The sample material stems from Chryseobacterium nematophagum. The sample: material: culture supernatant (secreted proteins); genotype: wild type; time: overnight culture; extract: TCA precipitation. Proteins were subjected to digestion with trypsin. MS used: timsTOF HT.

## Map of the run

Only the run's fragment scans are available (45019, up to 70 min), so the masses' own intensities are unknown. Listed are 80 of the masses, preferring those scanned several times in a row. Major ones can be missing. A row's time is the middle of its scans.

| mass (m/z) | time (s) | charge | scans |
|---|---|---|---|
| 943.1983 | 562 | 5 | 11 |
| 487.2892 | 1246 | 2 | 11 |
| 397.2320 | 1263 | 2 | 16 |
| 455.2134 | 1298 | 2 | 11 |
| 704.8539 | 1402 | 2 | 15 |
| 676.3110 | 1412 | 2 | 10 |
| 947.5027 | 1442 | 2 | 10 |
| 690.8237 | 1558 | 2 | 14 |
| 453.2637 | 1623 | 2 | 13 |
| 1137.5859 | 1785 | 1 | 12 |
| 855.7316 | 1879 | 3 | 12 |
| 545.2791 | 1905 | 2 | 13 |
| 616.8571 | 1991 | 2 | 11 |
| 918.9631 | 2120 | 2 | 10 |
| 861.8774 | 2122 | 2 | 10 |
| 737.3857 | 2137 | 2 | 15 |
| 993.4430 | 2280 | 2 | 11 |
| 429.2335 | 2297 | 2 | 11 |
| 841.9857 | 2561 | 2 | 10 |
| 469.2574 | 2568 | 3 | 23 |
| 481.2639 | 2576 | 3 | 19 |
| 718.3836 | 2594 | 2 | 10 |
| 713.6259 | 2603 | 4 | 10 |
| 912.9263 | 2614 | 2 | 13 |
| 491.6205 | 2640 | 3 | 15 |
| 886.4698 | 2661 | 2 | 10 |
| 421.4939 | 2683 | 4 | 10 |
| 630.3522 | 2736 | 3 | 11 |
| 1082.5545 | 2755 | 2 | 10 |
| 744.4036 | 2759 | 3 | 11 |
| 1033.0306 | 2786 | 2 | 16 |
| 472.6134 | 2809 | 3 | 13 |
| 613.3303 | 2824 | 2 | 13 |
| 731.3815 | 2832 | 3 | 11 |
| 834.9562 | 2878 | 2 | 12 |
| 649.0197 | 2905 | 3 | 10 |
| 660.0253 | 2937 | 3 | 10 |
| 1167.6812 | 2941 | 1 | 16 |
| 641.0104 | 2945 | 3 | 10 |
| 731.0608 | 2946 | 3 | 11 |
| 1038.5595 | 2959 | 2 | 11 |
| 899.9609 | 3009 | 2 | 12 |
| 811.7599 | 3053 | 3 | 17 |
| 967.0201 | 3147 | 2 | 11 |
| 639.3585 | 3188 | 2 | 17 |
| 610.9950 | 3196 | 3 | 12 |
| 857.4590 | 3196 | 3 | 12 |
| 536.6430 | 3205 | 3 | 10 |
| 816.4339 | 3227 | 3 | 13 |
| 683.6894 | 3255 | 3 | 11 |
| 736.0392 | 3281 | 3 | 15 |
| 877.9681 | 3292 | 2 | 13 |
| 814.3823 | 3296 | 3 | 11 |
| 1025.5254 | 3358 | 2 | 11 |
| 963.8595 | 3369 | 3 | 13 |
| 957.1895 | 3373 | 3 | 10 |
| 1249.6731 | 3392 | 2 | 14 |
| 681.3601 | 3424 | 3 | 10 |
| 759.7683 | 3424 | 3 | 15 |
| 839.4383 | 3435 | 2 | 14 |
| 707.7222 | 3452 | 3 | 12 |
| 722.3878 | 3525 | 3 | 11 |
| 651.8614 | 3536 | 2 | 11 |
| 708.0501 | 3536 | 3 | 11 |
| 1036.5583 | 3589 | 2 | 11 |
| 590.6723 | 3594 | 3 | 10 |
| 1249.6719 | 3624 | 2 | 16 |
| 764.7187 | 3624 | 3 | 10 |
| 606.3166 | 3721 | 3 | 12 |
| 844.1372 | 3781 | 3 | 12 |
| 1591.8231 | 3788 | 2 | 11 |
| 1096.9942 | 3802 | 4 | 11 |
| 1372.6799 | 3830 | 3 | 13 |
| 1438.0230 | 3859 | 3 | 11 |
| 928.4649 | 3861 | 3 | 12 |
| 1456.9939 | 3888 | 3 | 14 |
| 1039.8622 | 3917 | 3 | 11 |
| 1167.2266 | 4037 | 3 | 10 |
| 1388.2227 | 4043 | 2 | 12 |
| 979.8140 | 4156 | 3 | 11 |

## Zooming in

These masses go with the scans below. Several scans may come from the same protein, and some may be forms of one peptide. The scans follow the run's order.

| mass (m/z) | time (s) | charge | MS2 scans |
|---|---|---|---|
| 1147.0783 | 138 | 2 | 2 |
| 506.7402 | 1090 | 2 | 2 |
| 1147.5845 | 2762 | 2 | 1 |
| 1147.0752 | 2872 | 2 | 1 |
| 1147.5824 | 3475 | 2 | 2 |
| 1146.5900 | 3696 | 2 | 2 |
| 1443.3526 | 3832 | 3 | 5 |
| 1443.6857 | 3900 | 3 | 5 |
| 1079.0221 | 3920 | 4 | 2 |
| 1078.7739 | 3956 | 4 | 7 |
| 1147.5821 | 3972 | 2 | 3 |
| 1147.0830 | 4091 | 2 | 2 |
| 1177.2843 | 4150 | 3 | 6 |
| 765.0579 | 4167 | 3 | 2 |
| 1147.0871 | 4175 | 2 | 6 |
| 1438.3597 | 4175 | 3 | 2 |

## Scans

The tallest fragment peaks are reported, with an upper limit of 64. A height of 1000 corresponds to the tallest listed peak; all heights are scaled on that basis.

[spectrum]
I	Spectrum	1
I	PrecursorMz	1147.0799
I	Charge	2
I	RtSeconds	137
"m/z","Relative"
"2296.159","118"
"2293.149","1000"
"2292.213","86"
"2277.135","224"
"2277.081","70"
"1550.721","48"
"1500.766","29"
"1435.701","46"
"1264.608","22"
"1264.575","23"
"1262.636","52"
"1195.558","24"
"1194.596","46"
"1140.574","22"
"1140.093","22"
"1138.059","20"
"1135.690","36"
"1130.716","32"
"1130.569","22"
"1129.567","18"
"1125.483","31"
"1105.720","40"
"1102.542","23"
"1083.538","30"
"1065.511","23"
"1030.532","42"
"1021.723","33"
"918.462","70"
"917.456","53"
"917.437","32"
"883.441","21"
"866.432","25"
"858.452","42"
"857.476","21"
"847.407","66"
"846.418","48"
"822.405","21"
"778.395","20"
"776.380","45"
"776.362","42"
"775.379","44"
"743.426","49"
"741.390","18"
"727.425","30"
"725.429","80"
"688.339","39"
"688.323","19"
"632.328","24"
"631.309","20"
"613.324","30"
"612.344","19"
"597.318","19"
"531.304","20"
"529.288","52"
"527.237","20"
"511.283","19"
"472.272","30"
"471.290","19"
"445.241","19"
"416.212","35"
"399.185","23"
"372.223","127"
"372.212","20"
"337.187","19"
Best hit: ITSQVTLN(deam)GNAYIAASGC(cam)VPQK 0.90
Protein: Uncharacterized protein (D1632_05035, A0A3M7LFH3)
Peak annotations: 2293.149 = precursor, 372.223 = y3, 725.429 = b7-H2O, 917.456 = y9, 529.288 = b5, 743.426 = b7, 846.418 = y8, 1550.721 = y15, 1435.701 = y14, 776.380 = y7 13C, 775.379 = y7, 858.452 = b8, 1030.532 = y10, 688.339 = y6, 416.212 = internal TSQV, 1083.538 = b11-NH3, 613.324 = b6-NH3, 1500.766 = b15-H2O, 1138.059 = precursor-H2O^2+, 471.290 = y4, 511.283 = b5-H2O, 612.344 = b6-H2O

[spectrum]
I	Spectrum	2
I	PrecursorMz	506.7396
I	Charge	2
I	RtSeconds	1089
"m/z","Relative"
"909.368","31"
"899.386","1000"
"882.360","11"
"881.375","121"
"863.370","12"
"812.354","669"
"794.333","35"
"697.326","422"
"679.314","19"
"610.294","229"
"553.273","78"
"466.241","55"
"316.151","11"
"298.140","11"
Best hit: ISN(deam)SGSGYAR 0.99
Protein: Uncharacterized protein (D1632_05035, A0A3M7LFH3)
Peak annotations: 899.386 = y9, 812.354 = y8, 697.326 = y7, 610.294 = y6, 881.375 = y9-H2O, 553.273 = y5, 466.241 = y4, 679.314 = y7-H2O, 882.360 = y9-NH3, 298.140 = b3-H2O, 316.151 = b3

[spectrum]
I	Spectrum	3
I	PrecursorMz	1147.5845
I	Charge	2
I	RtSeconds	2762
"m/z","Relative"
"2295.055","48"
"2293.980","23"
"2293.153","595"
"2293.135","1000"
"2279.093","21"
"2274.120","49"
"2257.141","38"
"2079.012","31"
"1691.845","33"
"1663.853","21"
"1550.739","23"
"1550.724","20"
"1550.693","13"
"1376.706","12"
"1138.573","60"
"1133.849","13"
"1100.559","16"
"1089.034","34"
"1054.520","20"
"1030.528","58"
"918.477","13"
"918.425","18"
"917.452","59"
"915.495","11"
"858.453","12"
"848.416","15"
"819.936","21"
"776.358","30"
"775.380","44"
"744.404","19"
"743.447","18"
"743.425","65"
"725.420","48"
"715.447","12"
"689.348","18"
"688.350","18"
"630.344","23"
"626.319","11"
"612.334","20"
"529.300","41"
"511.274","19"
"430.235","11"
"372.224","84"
Best hit: ITSQVTLN(deam)GNAYIAASGC(cam)VPQK isolated at M+1 0.90
Protein: Uncharacterized protein (D1632_05035, A0A3M7LFH3)
Peak annotations: 2293.153 = precursor, 372.224 = y3, 743.425 = b7, 1138.573 = precursor-NH3^2+, 917.452 = y9, 1030.528 = y10, 725.420 = b7-H2O, 775.380 = y7, 529.300 = b5, 2079.012 = y20, 630.344 = b6, 612.334 = b6-H2O, 1550.724 = y15, 689.348 = y6 13C, 688.350 = y6, 1100.559 = b11, 858.453 = b8, 1376.706 = b13, 915.495 = b9, 430.235 = b4

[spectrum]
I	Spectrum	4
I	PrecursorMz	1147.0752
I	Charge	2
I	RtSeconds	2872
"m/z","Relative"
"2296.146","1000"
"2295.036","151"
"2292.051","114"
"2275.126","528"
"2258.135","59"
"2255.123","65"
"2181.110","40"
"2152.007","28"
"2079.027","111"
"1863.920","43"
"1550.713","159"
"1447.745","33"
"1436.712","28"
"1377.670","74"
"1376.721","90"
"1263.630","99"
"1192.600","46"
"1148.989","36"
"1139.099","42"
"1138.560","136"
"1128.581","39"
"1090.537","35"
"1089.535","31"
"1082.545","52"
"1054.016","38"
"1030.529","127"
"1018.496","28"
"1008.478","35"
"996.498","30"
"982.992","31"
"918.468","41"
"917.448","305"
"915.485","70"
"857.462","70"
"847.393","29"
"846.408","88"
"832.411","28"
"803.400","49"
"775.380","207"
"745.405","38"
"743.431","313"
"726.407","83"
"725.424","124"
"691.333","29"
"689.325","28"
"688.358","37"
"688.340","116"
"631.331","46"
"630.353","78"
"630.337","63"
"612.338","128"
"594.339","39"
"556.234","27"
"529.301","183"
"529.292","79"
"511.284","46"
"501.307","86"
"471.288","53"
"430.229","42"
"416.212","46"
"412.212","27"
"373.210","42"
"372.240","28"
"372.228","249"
The same precursor as scan 1, but 46 min later. The peaks in common include that scan's y3, y4, y6, y7, y8, y9, y10 and y15.
Best hit: ITSQVTLN(deam)GNAYIAASGC(cam)VPQK 0.65; or ITSQVTLNGN(deam)AYIAASGC(cam)VPQK 0.30
Protein: Uncharacterized protein (D1632_05035, A0A3M7LFH3)
Peak annotations under the best match: 743.431 = b7, 917.448 = y9, 372.228 = y3, 775.380 = y7, 529.301 = b5, 1550.713 = y15, 1138.560 = precursor-NH3^2+, 612.338 = b6-H2O, 1030.529 = y10, 725.424 = b7-H2O, 688.340 = y6, 2079.027 = y20, 1263.630 = b12, 1376.721 = b13, 846.408 = y8, 501.307 = a5, 726.407 = b7-NH3, 630.353 = b6, 915.485 = b9, 471.288 = y4, 1082.545 = b11-H2O, 511.284 = b5-H2O, 631.331 = y5, 416.212 = internal TSQV, 1863.920 = y18, 430.229 = b4, 1090.537 = y21^2+, 1447.745 = b14, 996.498 = y19^2+, 832.411 = y16^2+, 412.212 = b4-H2O

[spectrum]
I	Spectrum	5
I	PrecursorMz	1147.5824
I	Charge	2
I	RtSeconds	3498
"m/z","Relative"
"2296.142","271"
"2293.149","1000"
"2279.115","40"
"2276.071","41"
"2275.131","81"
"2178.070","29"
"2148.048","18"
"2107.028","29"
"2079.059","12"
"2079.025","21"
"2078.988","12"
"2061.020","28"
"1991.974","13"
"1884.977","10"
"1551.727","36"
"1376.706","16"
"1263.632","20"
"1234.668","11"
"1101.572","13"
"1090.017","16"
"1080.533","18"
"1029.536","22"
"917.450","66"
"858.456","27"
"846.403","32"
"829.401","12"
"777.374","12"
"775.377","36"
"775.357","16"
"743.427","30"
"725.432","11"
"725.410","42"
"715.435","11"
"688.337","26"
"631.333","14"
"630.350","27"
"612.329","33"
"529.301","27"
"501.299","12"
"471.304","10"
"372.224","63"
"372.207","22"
Best hit: ITSQVTLN(deam)GNAYIAASGC(cam)VPQK isolated at M+1 0.90
Protein: Uncharacterized protein (D1632_05035, A0A3M7LFH3)
Peak annotations: 2293.149 = precursor, 917.450 = y9, 372.224 = y3, 725.410 = b7-H2O, 775.377 = y7, 612.329 = b6-H2O, 846.403 = y8, 743.427 = b7, 2061.020 = y20-H2O, 858.456 = b8, 529.301 = b5, 630.350 = b6, 688.337 = y6, 1029.536 = b10, 2079.025 = y20, 1263.632 = b12, 1376.706 = b13, 631.333 = y5, 1991.974 = y19, 829.401 = y8-NH3, 715.435 = a7

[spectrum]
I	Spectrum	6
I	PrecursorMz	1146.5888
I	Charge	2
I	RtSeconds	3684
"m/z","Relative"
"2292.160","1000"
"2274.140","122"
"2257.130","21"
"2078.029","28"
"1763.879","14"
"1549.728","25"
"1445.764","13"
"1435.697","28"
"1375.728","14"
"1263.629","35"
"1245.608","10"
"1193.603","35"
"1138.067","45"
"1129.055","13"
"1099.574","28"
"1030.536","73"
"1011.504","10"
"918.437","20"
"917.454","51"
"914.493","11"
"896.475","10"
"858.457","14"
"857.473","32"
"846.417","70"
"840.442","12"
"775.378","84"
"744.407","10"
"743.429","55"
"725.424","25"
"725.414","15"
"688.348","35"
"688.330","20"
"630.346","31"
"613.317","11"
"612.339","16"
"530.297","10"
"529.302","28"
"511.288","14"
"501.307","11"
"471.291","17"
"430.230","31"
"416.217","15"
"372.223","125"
Relative to scan 1, the neutral mass is about 0.98 Da lighter. Recurring here: scan 1's y3, y4, y6, y7, y8, y9, y10 and y14. Moved by the same mass: scan 1's b8 to 857.473, y15 to 1549.728.
Best hit: ITSQVTLNGNAYIAASGC(cam)VPQK 0.99
Protein: Uncharacterized protein (D1632_05035, A0A3M7LFH3)
Peak annotations: 2292.160 = precursor, 372.223 = y3, 775.378 = y7, 1030.536 = y10, 846.417 = y8, 743.429 = b7, 917.454 = y9, 1138.067 = precursor-NH3^2+, 688.348 = y6, 1193.603 = y11, 857.473 = b8, 430.230 = b4, 630.346 = b6, 529.302 = b5, 1099.574 = b11, 1435.697 = y14, 2078.029 = y20, 725.424 = b7-H2O, 1549.728 = y15, 471.291 = y4, 612.339 = b6-H2O, 416.217 = internal TSQV, 1763.879 = y17, 1375.728 = b13, 511.288 = b5-H2O, 840.442 = b8-NH3, 501.307 = a5, 613.317 = b6-NH3, 914.493 = b9, 1245.608 = b12-NH3, 896.475 = b9-H2O, 1011.504 = b10-NH3

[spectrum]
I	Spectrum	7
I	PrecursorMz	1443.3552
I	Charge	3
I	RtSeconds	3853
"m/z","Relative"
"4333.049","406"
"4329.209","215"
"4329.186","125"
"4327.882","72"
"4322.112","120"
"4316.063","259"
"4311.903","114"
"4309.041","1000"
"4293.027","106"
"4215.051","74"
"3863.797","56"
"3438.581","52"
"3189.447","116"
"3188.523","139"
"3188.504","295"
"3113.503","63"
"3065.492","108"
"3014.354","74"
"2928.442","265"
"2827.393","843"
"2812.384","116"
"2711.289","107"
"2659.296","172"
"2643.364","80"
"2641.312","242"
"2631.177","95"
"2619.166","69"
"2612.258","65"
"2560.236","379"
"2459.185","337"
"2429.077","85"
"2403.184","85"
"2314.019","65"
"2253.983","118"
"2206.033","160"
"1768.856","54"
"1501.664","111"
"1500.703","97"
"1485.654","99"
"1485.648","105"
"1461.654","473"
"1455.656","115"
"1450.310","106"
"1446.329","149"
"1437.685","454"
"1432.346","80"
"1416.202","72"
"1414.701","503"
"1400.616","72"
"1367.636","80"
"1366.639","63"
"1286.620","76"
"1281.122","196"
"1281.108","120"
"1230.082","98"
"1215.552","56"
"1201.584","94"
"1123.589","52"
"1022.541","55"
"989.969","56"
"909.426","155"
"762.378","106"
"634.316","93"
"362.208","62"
Best hit: M(ox)DFSNASLGYLNATPAVTGPVDLNFTNTNYTIFQGTNNTK 0.90
Protein: Uncharacterized protein (D1632_05035, A0A3M7LFH3)
Peak annotations: 2827.393 = y26, 1437.685 = precursor-NH3^3+, 2560.236 = y23, 2459.185 = y22, 3188.504 = b30-NH3, 2928.442 = y27, 2641.312 = y24-H2O, 2659.296 = y24, 2206.033 = y19, 909.426 = y8, 1501.664 = b14, 762.378 = y7, 1230.082 = y22^2+, 1201.584 = y21^2+, 634.316 = y6, 1286.620 = y11, 1400.616 = b13, 2612.258 = b25, 3113.503 = y29, 362.208 = y3, 1215.552 = b11, 1022.541 = y9, 1768.856 = b17, 1123.589 = y10

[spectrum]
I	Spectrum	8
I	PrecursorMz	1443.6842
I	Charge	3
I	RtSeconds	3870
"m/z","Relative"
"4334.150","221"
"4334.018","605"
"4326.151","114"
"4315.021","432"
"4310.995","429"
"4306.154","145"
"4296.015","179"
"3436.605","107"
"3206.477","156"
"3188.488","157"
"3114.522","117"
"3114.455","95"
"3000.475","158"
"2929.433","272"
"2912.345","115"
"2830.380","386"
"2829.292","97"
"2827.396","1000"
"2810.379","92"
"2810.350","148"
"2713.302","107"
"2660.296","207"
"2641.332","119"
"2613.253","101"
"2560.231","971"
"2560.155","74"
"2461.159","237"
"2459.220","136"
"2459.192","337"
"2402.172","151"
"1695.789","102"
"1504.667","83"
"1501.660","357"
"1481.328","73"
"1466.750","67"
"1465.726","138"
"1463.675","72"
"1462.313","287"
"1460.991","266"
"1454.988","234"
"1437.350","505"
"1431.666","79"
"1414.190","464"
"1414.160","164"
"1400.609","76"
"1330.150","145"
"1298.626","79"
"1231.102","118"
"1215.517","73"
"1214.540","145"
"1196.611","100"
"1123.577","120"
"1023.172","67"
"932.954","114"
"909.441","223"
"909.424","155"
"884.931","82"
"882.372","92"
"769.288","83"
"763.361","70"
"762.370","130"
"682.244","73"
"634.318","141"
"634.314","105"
Best hit: M(ox)DFSNASLGYLNATPAVTGPVDLNFTNTNYTIFQGTNNTK isolated at M+1 0.90
Protein: Uncharacterized protein (D1632_05035, A0A3M7LFH3)
Peak annotations: 2827.396 = y26, 2560.231 = y23, 1437.350 = precursor-H2O^3+, 1414.190 = y26^2+, 1501.660 = b14, 2459.192 = y22, 909.441 = y8, 3188.488 = b30-NH3, 2402.172 = y21, 2810.350 = b27-NH3, 1330.150 = y24^2+, 762.370 = y7, 1123.577 = y10, 2641.332 = y24-H2O, 2713.302 = b26, 634.314 = y6, 882.372 = b8, 769.288 = b7, 1400.609 = b13, 682.244 = b6, 1215.517 = b11

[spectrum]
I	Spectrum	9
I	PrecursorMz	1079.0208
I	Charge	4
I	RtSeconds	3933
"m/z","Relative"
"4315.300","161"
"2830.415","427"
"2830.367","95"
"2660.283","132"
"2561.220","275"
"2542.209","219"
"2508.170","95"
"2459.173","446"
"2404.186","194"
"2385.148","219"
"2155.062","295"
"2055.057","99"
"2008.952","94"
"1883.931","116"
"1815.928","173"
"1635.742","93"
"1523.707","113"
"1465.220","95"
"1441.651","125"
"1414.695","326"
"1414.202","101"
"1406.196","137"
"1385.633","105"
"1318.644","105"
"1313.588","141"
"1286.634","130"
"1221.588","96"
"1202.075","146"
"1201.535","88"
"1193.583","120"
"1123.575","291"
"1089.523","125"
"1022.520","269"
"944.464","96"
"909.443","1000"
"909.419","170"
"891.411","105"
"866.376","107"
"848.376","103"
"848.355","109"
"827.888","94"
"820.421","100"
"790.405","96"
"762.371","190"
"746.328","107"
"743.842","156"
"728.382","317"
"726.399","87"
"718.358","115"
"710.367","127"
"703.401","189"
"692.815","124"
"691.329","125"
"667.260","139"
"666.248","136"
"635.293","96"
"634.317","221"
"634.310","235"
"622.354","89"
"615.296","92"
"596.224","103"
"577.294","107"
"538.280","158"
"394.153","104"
Best hit: MDFSNASLGYLNATPAVTGPVDLN(deam)FTNTNYTIFQGTNNTK 0.35; or MDFSNASLGYLNATPAVTGPVDLNFTN(deam)TNYTIFQGTNNTK 0.30; or MDFSNASLGYLNATPAVTGPVDLNFTNTN(deam)YTIFQGTNNTK 0.20
Protein: Uncharacterized protein (D1632_05035, A0A3M7LFH3)
Peak annotations under the best match: 909.443 = y8, 1414.695 = y26^2+, 1123.575 = y10, 2561.220 = y23, 1022.520 = y9, 634.317 = y6, 2385.148 = y21-H2O, 762.371 = y7, 1202.075 = y21^2+, 1313.588 = b12, 1406.196 = y26-NH3^2+, 666.248 = b6, 2660.283 = y24, 1286.634 = y11, 1193.583 = y21-NH3^2+, 848.355 = b8-H2O, 577.294 = y5, 866.376 = b8, 1221.588 = y22-H2O^2+, 1465.220 = y27^2+, 1635.742 = b16-H2O

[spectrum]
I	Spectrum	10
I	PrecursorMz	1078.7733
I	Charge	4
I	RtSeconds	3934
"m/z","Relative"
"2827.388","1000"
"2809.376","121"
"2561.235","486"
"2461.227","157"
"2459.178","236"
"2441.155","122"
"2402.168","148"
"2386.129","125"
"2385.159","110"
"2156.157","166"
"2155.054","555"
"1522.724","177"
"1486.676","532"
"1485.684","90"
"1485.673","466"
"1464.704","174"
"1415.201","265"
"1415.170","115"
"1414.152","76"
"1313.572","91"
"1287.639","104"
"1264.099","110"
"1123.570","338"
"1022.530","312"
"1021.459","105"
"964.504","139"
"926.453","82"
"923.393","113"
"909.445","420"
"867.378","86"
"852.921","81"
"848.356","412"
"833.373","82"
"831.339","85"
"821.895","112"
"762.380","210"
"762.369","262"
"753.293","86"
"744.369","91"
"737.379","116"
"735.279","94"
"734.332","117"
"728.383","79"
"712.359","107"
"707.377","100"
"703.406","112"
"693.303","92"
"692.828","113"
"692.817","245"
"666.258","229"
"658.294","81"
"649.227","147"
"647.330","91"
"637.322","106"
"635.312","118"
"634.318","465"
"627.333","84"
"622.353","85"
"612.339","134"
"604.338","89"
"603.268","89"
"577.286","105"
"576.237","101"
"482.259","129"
Against scan 7, the neutral mass is about 15.98 Da lighter. Recurring here: that scan's y6, y7, y8, y9, y10, y22 and y26. Shifted by that mass: scan 7's b14 to 1485.673.
Best hit: MDFSNASLGYLNATPAVTGPVDLNFTNTNYTIFQGTNNTK 0.90
Protein: Uncharacterized protein (D1632_05035, A0A3M7LFH3)
Peak annotations: 2827.388 = y26, 1486.676 = b14 13C, 1485.673 = b14, 634.318 = y6, 909.445 = y8, 848.356 = b8-H2O, 1123.570 = y10, 1022.530 = y9, 762.369 = y7, 2459.178 = y22, 666.258 = b6, 1464.704 = y27^2+, 2402.168 = y21, 649.227 = b6-NH3, 2441.155 = y22-H2O, 2809.376 = y26-H2O, 635.312 = y11-NH3^2+, 923.393 = b9, 2385.159 = y21-NH3, 577.286 = y5, 735.279 = b7-H2O, 744.369 = y7-H2O, 1313.572 = b12, 753.293 = b7

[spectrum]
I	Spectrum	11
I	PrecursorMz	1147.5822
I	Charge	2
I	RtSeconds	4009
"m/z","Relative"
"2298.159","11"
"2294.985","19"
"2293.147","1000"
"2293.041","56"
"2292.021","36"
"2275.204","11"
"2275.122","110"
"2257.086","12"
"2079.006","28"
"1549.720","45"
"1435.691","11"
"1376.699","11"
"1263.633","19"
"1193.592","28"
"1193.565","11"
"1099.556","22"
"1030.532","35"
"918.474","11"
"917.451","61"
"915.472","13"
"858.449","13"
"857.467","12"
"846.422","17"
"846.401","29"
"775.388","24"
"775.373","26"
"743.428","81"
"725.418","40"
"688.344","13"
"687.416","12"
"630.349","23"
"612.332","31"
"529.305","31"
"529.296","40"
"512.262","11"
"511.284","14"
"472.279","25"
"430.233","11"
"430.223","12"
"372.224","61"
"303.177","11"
Best hit: ITSQVTLNGN(deam)AYIAASGC(cam)VPQK isolated at M+1 0.90
Protein: Uncharacterized protein (D1632_05035, A0A3M7LFH3)
Peak annotations: 2293.147 = precursor, 743.428 = b7, 372.224 = y3, 917.451 = y9, 529.296 = b5, 725.418 = b7-H2O, 1030.532 = y10, 612.332 = b6-H2O, 1193.592 = y11, 2079.006 = y20, 775.373 = y7, 630.349 = b6, 1263.633 = b12, 846.422 = y8, 511.284 = b5-H2O, 688.344 = y6, 857.467 = b8, 512.262 = b5-NH3, 1376.699 = b13, 430.233 = b4

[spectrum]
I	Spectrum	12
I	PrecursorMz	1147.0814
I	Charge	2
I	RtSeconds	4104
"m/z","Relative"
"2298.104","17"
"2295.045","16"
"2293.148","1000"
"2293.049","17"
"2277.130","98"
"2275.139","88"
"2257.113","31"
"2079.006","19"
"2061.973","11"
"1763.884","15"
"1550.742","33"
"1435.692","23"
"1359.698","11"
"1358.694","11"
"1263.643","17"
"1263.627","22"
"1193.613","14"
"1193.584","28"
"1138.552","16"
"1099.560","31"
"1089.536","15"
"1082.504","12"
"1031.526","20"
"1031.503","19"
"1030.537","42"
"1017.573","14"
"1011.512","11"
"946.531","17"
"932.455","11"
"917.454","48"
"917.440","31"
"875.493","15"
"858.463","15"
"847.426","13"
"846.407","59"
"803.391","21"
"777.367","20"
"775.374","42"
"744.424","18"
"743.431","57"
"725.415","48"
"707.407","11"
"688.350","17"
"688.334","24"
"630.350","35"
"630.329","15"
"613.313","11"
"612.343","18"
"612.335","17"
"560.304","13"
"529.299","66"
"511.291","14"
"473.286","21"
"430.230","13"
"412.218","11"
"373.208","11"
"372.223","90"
Same precursor as scan 1, but 66 min later. The peaks in common include scan 1's y3, y6, y7, y8, y9, y10, y14 and y15.
Best hit: ITSQVTLN(deam)GNAYIAASGC(cam)VPQK 0.98
Protein: Uncharacterized protein (D1632_05035, A0A3M7LFH3)
Peak annotations: 2293.148 = precursor, 372.223 = y3, 529.299 = b5, 846.407 = y8, 743.431 = b7, 725.415 = b7-H2O, 917.454 = y9, 775.374 = y7, 1030.537 = y10, 630.350 = b6, 1550.742 = y15, 1435.692 = y14, 1263.627 = b12, 1031.503 = y20-NH3^2+, 2079.006 = y20, 688.350 = y6, 612.335 = b6-H2O, 1138.552 = precursor-NH3^2+, 858.463 = b8, 511.291 = b5-H2O, 1193.613 = y11, 430.230 = b4, 1359.698 = b13-NH3, 1011.512 = b10-H2O, 1358.694 = b13-H2O, 2061.973 = y20-NH3, 412.218 = b4-H2O, 613.313 = b6-NH3, 932.455 = y18^2+

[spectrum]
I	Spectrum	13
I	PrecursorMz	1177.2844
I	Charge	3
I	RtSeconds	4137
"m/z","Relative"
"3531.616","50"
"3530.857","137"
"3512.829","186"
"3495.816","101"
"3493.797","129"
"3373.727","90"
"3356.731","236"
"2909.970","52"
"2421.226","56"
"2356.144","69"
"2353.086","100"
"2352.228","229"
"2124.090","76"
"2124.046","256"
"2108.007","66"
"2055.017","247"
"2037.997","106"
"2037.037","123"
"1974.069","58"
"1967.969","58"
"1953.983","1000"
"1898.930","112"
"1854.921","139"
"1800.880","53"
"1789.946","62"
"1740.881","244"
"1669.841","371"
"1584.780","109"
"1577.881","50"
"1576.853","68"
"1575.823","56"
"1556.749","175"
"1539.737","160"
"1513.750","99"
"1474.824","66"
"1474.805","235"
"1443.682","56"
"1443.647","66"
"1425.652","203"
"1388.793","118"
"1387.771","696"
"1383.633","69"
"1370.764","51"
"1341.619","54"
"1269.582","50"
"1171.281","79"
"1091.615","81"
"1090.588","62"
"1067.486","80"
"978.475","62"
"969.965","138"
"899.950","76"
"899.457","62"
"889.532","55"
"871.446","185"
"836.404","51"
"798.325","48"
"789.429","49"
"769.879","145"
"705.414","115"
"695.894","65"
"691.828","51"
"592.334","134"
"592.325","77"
Best hit: GVPPC(cam)NNSQLQFTLLANVTSPTVNSAILSATSVK isolated at M+1 0.35; or GVPPC(cam)NNSQLQFTLLAN(deam)VTSPTVNSAILSATSVK 0.25
Protein: Uncharacterized protein (D1632_05035, A0A3M7LFH3), if the peptide is right
Peak annotations under the best match: 1953.983 = b18, 1387.771 = y14, 1669.841 = b15, 2124.046 = b20-H2O, 2055.017 = b19, 1740.881 = b16, 1474.805 = y15, 1425.652 = b13-H2O, 1556.749 = b14, 1539.737 = b14-NH3, 1854.921 = b17, 592.334 = y6, 2037.037 = b19-H2O, 705.414 = y7, 2037.997 = b19-NH3, 1067.486 = b10, 1171.281 = precursor-NH3^3+, 1443.682 = b13, 2421.226 = b23-H2O, 889.532 = y9, 1370.764 = y14-NH3

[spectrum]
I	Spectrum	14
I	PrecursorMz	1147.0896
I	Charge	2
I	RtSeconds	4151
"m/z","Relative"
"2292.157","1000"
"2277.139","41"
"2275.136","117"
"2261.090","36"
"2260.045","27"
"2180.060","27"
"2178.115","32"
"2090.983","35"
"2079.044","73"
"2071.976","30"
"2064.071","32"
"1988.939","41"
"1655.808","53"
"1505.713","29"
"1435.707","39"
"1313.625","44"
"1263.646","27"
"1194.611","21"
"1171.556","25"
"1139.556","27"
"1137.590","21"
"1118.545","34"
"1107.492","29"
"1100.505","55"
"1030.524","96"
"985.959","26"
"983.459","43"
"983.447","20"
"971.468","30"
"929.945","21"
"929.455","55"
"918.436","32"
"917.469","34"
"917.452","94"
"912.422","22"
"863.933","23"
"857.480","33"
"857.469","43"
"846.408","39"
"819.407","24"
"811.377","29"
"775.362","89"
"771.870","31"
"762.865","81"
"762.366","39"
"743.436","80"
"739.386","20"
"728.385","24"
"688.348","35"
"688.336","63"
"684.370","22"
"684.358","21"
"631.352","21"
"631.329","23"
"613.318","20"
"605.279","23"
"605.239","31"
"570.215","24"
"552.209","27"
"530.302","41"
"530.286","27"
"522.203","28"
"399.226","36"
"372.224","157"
Best hit: ITSQVTLNGNAYIAASGC(cam)VPQK isolated at M+1 0.85
Protein: Uncharacterized protein (D1632_05035, A0A3M7LFH3)
Peak annotations: 2292.157 = precursor, 372.224 = y3, 1030.524 = y10, 917.452 = y9, 775.362 = y7, 743.436 = b7, 857.469 = b8, 1435.707 = y14, 846.408 = y8, 688.348 = y6, 631.329 = y5, 1137.590 = precursor-H2O^2+, 613.318 = b6-NH3

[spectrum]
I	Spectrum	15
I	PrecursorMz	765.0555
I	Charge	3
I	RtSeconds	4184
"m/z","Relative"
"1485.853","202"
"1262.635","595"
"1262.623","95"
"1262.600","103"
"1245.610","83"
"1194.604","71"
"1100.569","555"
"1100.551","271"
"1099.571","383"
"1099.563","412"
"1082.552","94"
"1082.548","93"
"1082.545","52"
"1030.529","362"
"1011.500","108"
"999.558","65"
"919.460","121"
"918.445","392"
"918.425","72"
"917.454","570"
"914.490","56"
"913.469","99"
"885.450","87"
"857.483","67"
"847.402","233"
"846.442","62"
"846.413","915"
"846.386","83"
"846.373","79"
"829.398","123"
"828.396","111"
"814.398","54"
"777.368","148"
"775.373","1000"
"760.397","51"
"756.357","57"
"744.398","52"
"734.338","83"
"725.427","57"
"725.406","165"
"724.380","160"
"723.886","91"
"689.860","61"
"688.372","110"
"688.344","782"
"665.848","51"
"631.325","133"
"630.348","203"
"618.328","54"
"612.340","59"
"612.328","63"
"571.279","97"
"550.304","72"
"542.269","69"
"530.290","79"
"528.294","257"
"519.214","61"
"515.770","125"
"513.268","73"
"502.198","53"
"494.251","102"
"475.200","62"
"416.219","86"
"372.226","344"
Best hit: ITSQVTLNGNAYIAASGC(cam)VPQK isolated at M+1 0.75; or ITSQVTLNGN(deam)AYIAASGC(cam)VPQK 0.10
Protein: Uncharacterized protein (D1632_05035, A0A3M7LFH3)
Peak annotations under the best match: 775.373 = y7, 846.413 = y8, 688.344 = y6, 1262.635 = b12, 917.454 = y9, 1100.569 = b11 13C, 1099.571 = b11, 1030.529 = y10, 372.226 = y3, 630.348 = b6, 631.325 = y5, 515.770 = y10^2+, 829.398 = y8-NH3, 828.396 = y8-H2O, 1011.500 = b10-NH3, 1082.548 = b11-NH3, 1245.610 = b12-NH3, 857.483 = b8, 612.340 = b6-H2O, 725.427 = b7-H2O, 914.490 = b9

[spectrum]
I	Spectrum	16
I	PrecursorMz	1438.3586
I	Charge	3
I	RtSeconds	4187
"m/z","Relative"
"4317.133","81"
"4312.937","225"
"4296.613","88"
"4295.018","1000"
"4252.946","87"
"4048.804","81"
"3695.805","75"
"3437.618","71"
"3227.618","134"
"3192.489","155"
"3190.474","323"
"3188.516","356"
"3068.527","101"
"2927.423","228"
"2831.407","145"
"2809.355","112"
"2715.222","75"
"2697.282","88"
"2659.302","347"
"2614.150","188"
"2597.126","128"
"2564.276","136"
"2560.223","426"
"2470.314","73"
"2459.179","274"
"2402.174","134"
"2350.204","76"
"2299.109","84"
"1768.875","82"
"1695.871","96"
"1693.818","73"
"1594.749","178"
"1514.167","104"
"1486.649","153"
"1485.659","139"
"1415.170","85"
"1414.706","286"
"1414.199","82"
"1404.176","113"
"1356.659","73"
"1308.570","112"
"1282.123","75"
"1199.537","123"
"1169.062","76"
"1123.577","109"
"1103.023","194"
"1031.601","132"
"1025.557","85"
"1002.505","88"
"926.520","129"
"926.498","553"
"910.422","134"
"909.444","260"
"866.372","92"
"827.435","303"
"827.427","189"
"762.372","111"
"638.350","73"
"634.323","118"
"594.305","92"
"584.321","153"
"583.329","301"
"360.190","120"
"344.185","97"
Best hit: MDFSNASLGYLNATPAVTGPVDLNFTNTNYTIFQGTNNTK isolated at M+1 0.65; or MDFSNASLGYLN(deam)ATPAVTGPVDLNFTNTNYTIFQGTNNTK 0.25
Protein: Uncharacterized protein (D1632_05035, A0A3M7LFH3)
Peak annotations under the best match: 2560.223 = y23, 2659.302 = y24, 1414.706 = y26^2+ 13C, 2459.179 = y22, 909.444 = y8, 1485.659 = b14, 2402.174 = y21, 1199.537 = b11, 634.323 = y6, 2809.355 = y26-H2O, 762.372 = y7, 1123.577 = y10, 866.372 = b8, 2697.282 = b26, 1414.199 = y26^2+, 1356.659 = y25-H2O^2+

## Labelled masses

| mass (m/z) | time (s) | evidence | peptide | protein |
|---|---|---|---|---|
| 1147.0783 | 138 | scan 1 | ITSQVTLN(deam)GNAYIAASGC(cam)VPQK | Uncharacterized protein (A0A3M7LFH3) |
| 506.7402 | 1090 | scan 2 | ISN(deam)SGSGYAR | Uncharacterized protein (A0A3M7LFH3) |
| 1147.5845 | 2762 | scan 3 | ITSQVTLN(deam)GNAYIAASGC(cam)VPQK isolated at M+1 | Uncharacterized protein (A0A3M7LFH3) |
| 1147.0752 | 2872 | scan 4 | ITSQVTLN(deam)GNAYIAASGC(cam)VPQK (site uncertain) | Uncharacterized protein (A0A3M7LFH3) |
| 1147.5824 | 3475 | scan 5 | ITSQVTLN(deam)GNAYIAASGC(cam)VPQK isolated at M+1 | Uncharacterized protein (A0A3M7LFH3) |
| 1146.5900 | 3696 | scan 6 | ITSQVTLNGNAYIAASGC(cam)VPQK | Uncharacterized protein (A0A3M7LFH3) |
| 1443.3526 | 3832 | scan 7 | M(ox)DFSNASLGYLNATPAVTGPVDLNFTNTNYTIFQGTNNTK | Uncharacterized protein (A0A3M7LFH3) |
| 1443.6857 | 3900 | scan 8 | M(ox)DFSNASLGYLNATPAVTGPVDLNFTNTNYTIFQGTNNTK isolated at M+1 | Uncharacterized protein (A0A3M7LFH3) |
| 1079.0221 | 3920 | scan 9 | MDFSNASLGYLNATPAVTGPVDLN(deam)FTNTNYTIFQGTNNTK (site uncertain) | Uncharacterized protein (A0A3M7LFH3) |
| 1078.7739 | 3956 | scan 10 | MDFSNASLGYLNATPAVTGPVDLNFTNTNYTIFQGTNNTK | Uncharacterized protein (A0A3M7LFH3) |
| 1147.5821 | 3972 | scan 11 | ITSQVTLNGN(deam)AYIAASGC(cam)VPQK isolated at M+1 | Uncharacterized protein (A0A3M7LFH3) |
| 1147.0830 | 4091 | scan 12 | ITSQVTLN(deam)GNAYIAASGC(cam)VPQK | Uncharacterized protein (A0A3M7LFH3) |
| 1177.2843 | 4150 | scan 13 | GVPPC(cam)NNSQLQFTLLANVTSPTVNSAILSATSVK isolated at M+1 (only a guess) | Uncharacterized protein (A0A3M7LFH3), if the peptide is right |
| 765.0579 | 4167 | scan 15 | ITSQVTLNGNAYIAASGC(cam)VPQK isolated at M+1 (modification uncertain) | Uncharacterized protein (A0A3M7LFH3) |
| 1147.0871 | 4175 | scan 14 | ITSQVTLNGNAYIAASGC(cam)VPQK isolated at M+1 | Uncharacterized protein (A0A3M7LFH3) |
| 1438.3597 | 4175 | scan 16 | MDFSNASLGYLNATPAVTGPVDLNFTNTNYTIFQGTNNTK isolated at M+1 (modification uncertain) | Uncharacterized protein (A0A3M7LFH3) |

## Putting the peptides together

- Scans 1, 2, 3, 4, 5, 6, 7, 8, 9, 10, 11, 12, 14, 15 and 16: 3 peptides of Uncharacterized protein (D1632_05035, A0A3M7LFH3). These scans cover residues 322-393 of its 733 residues. Scan 13 may belong here too.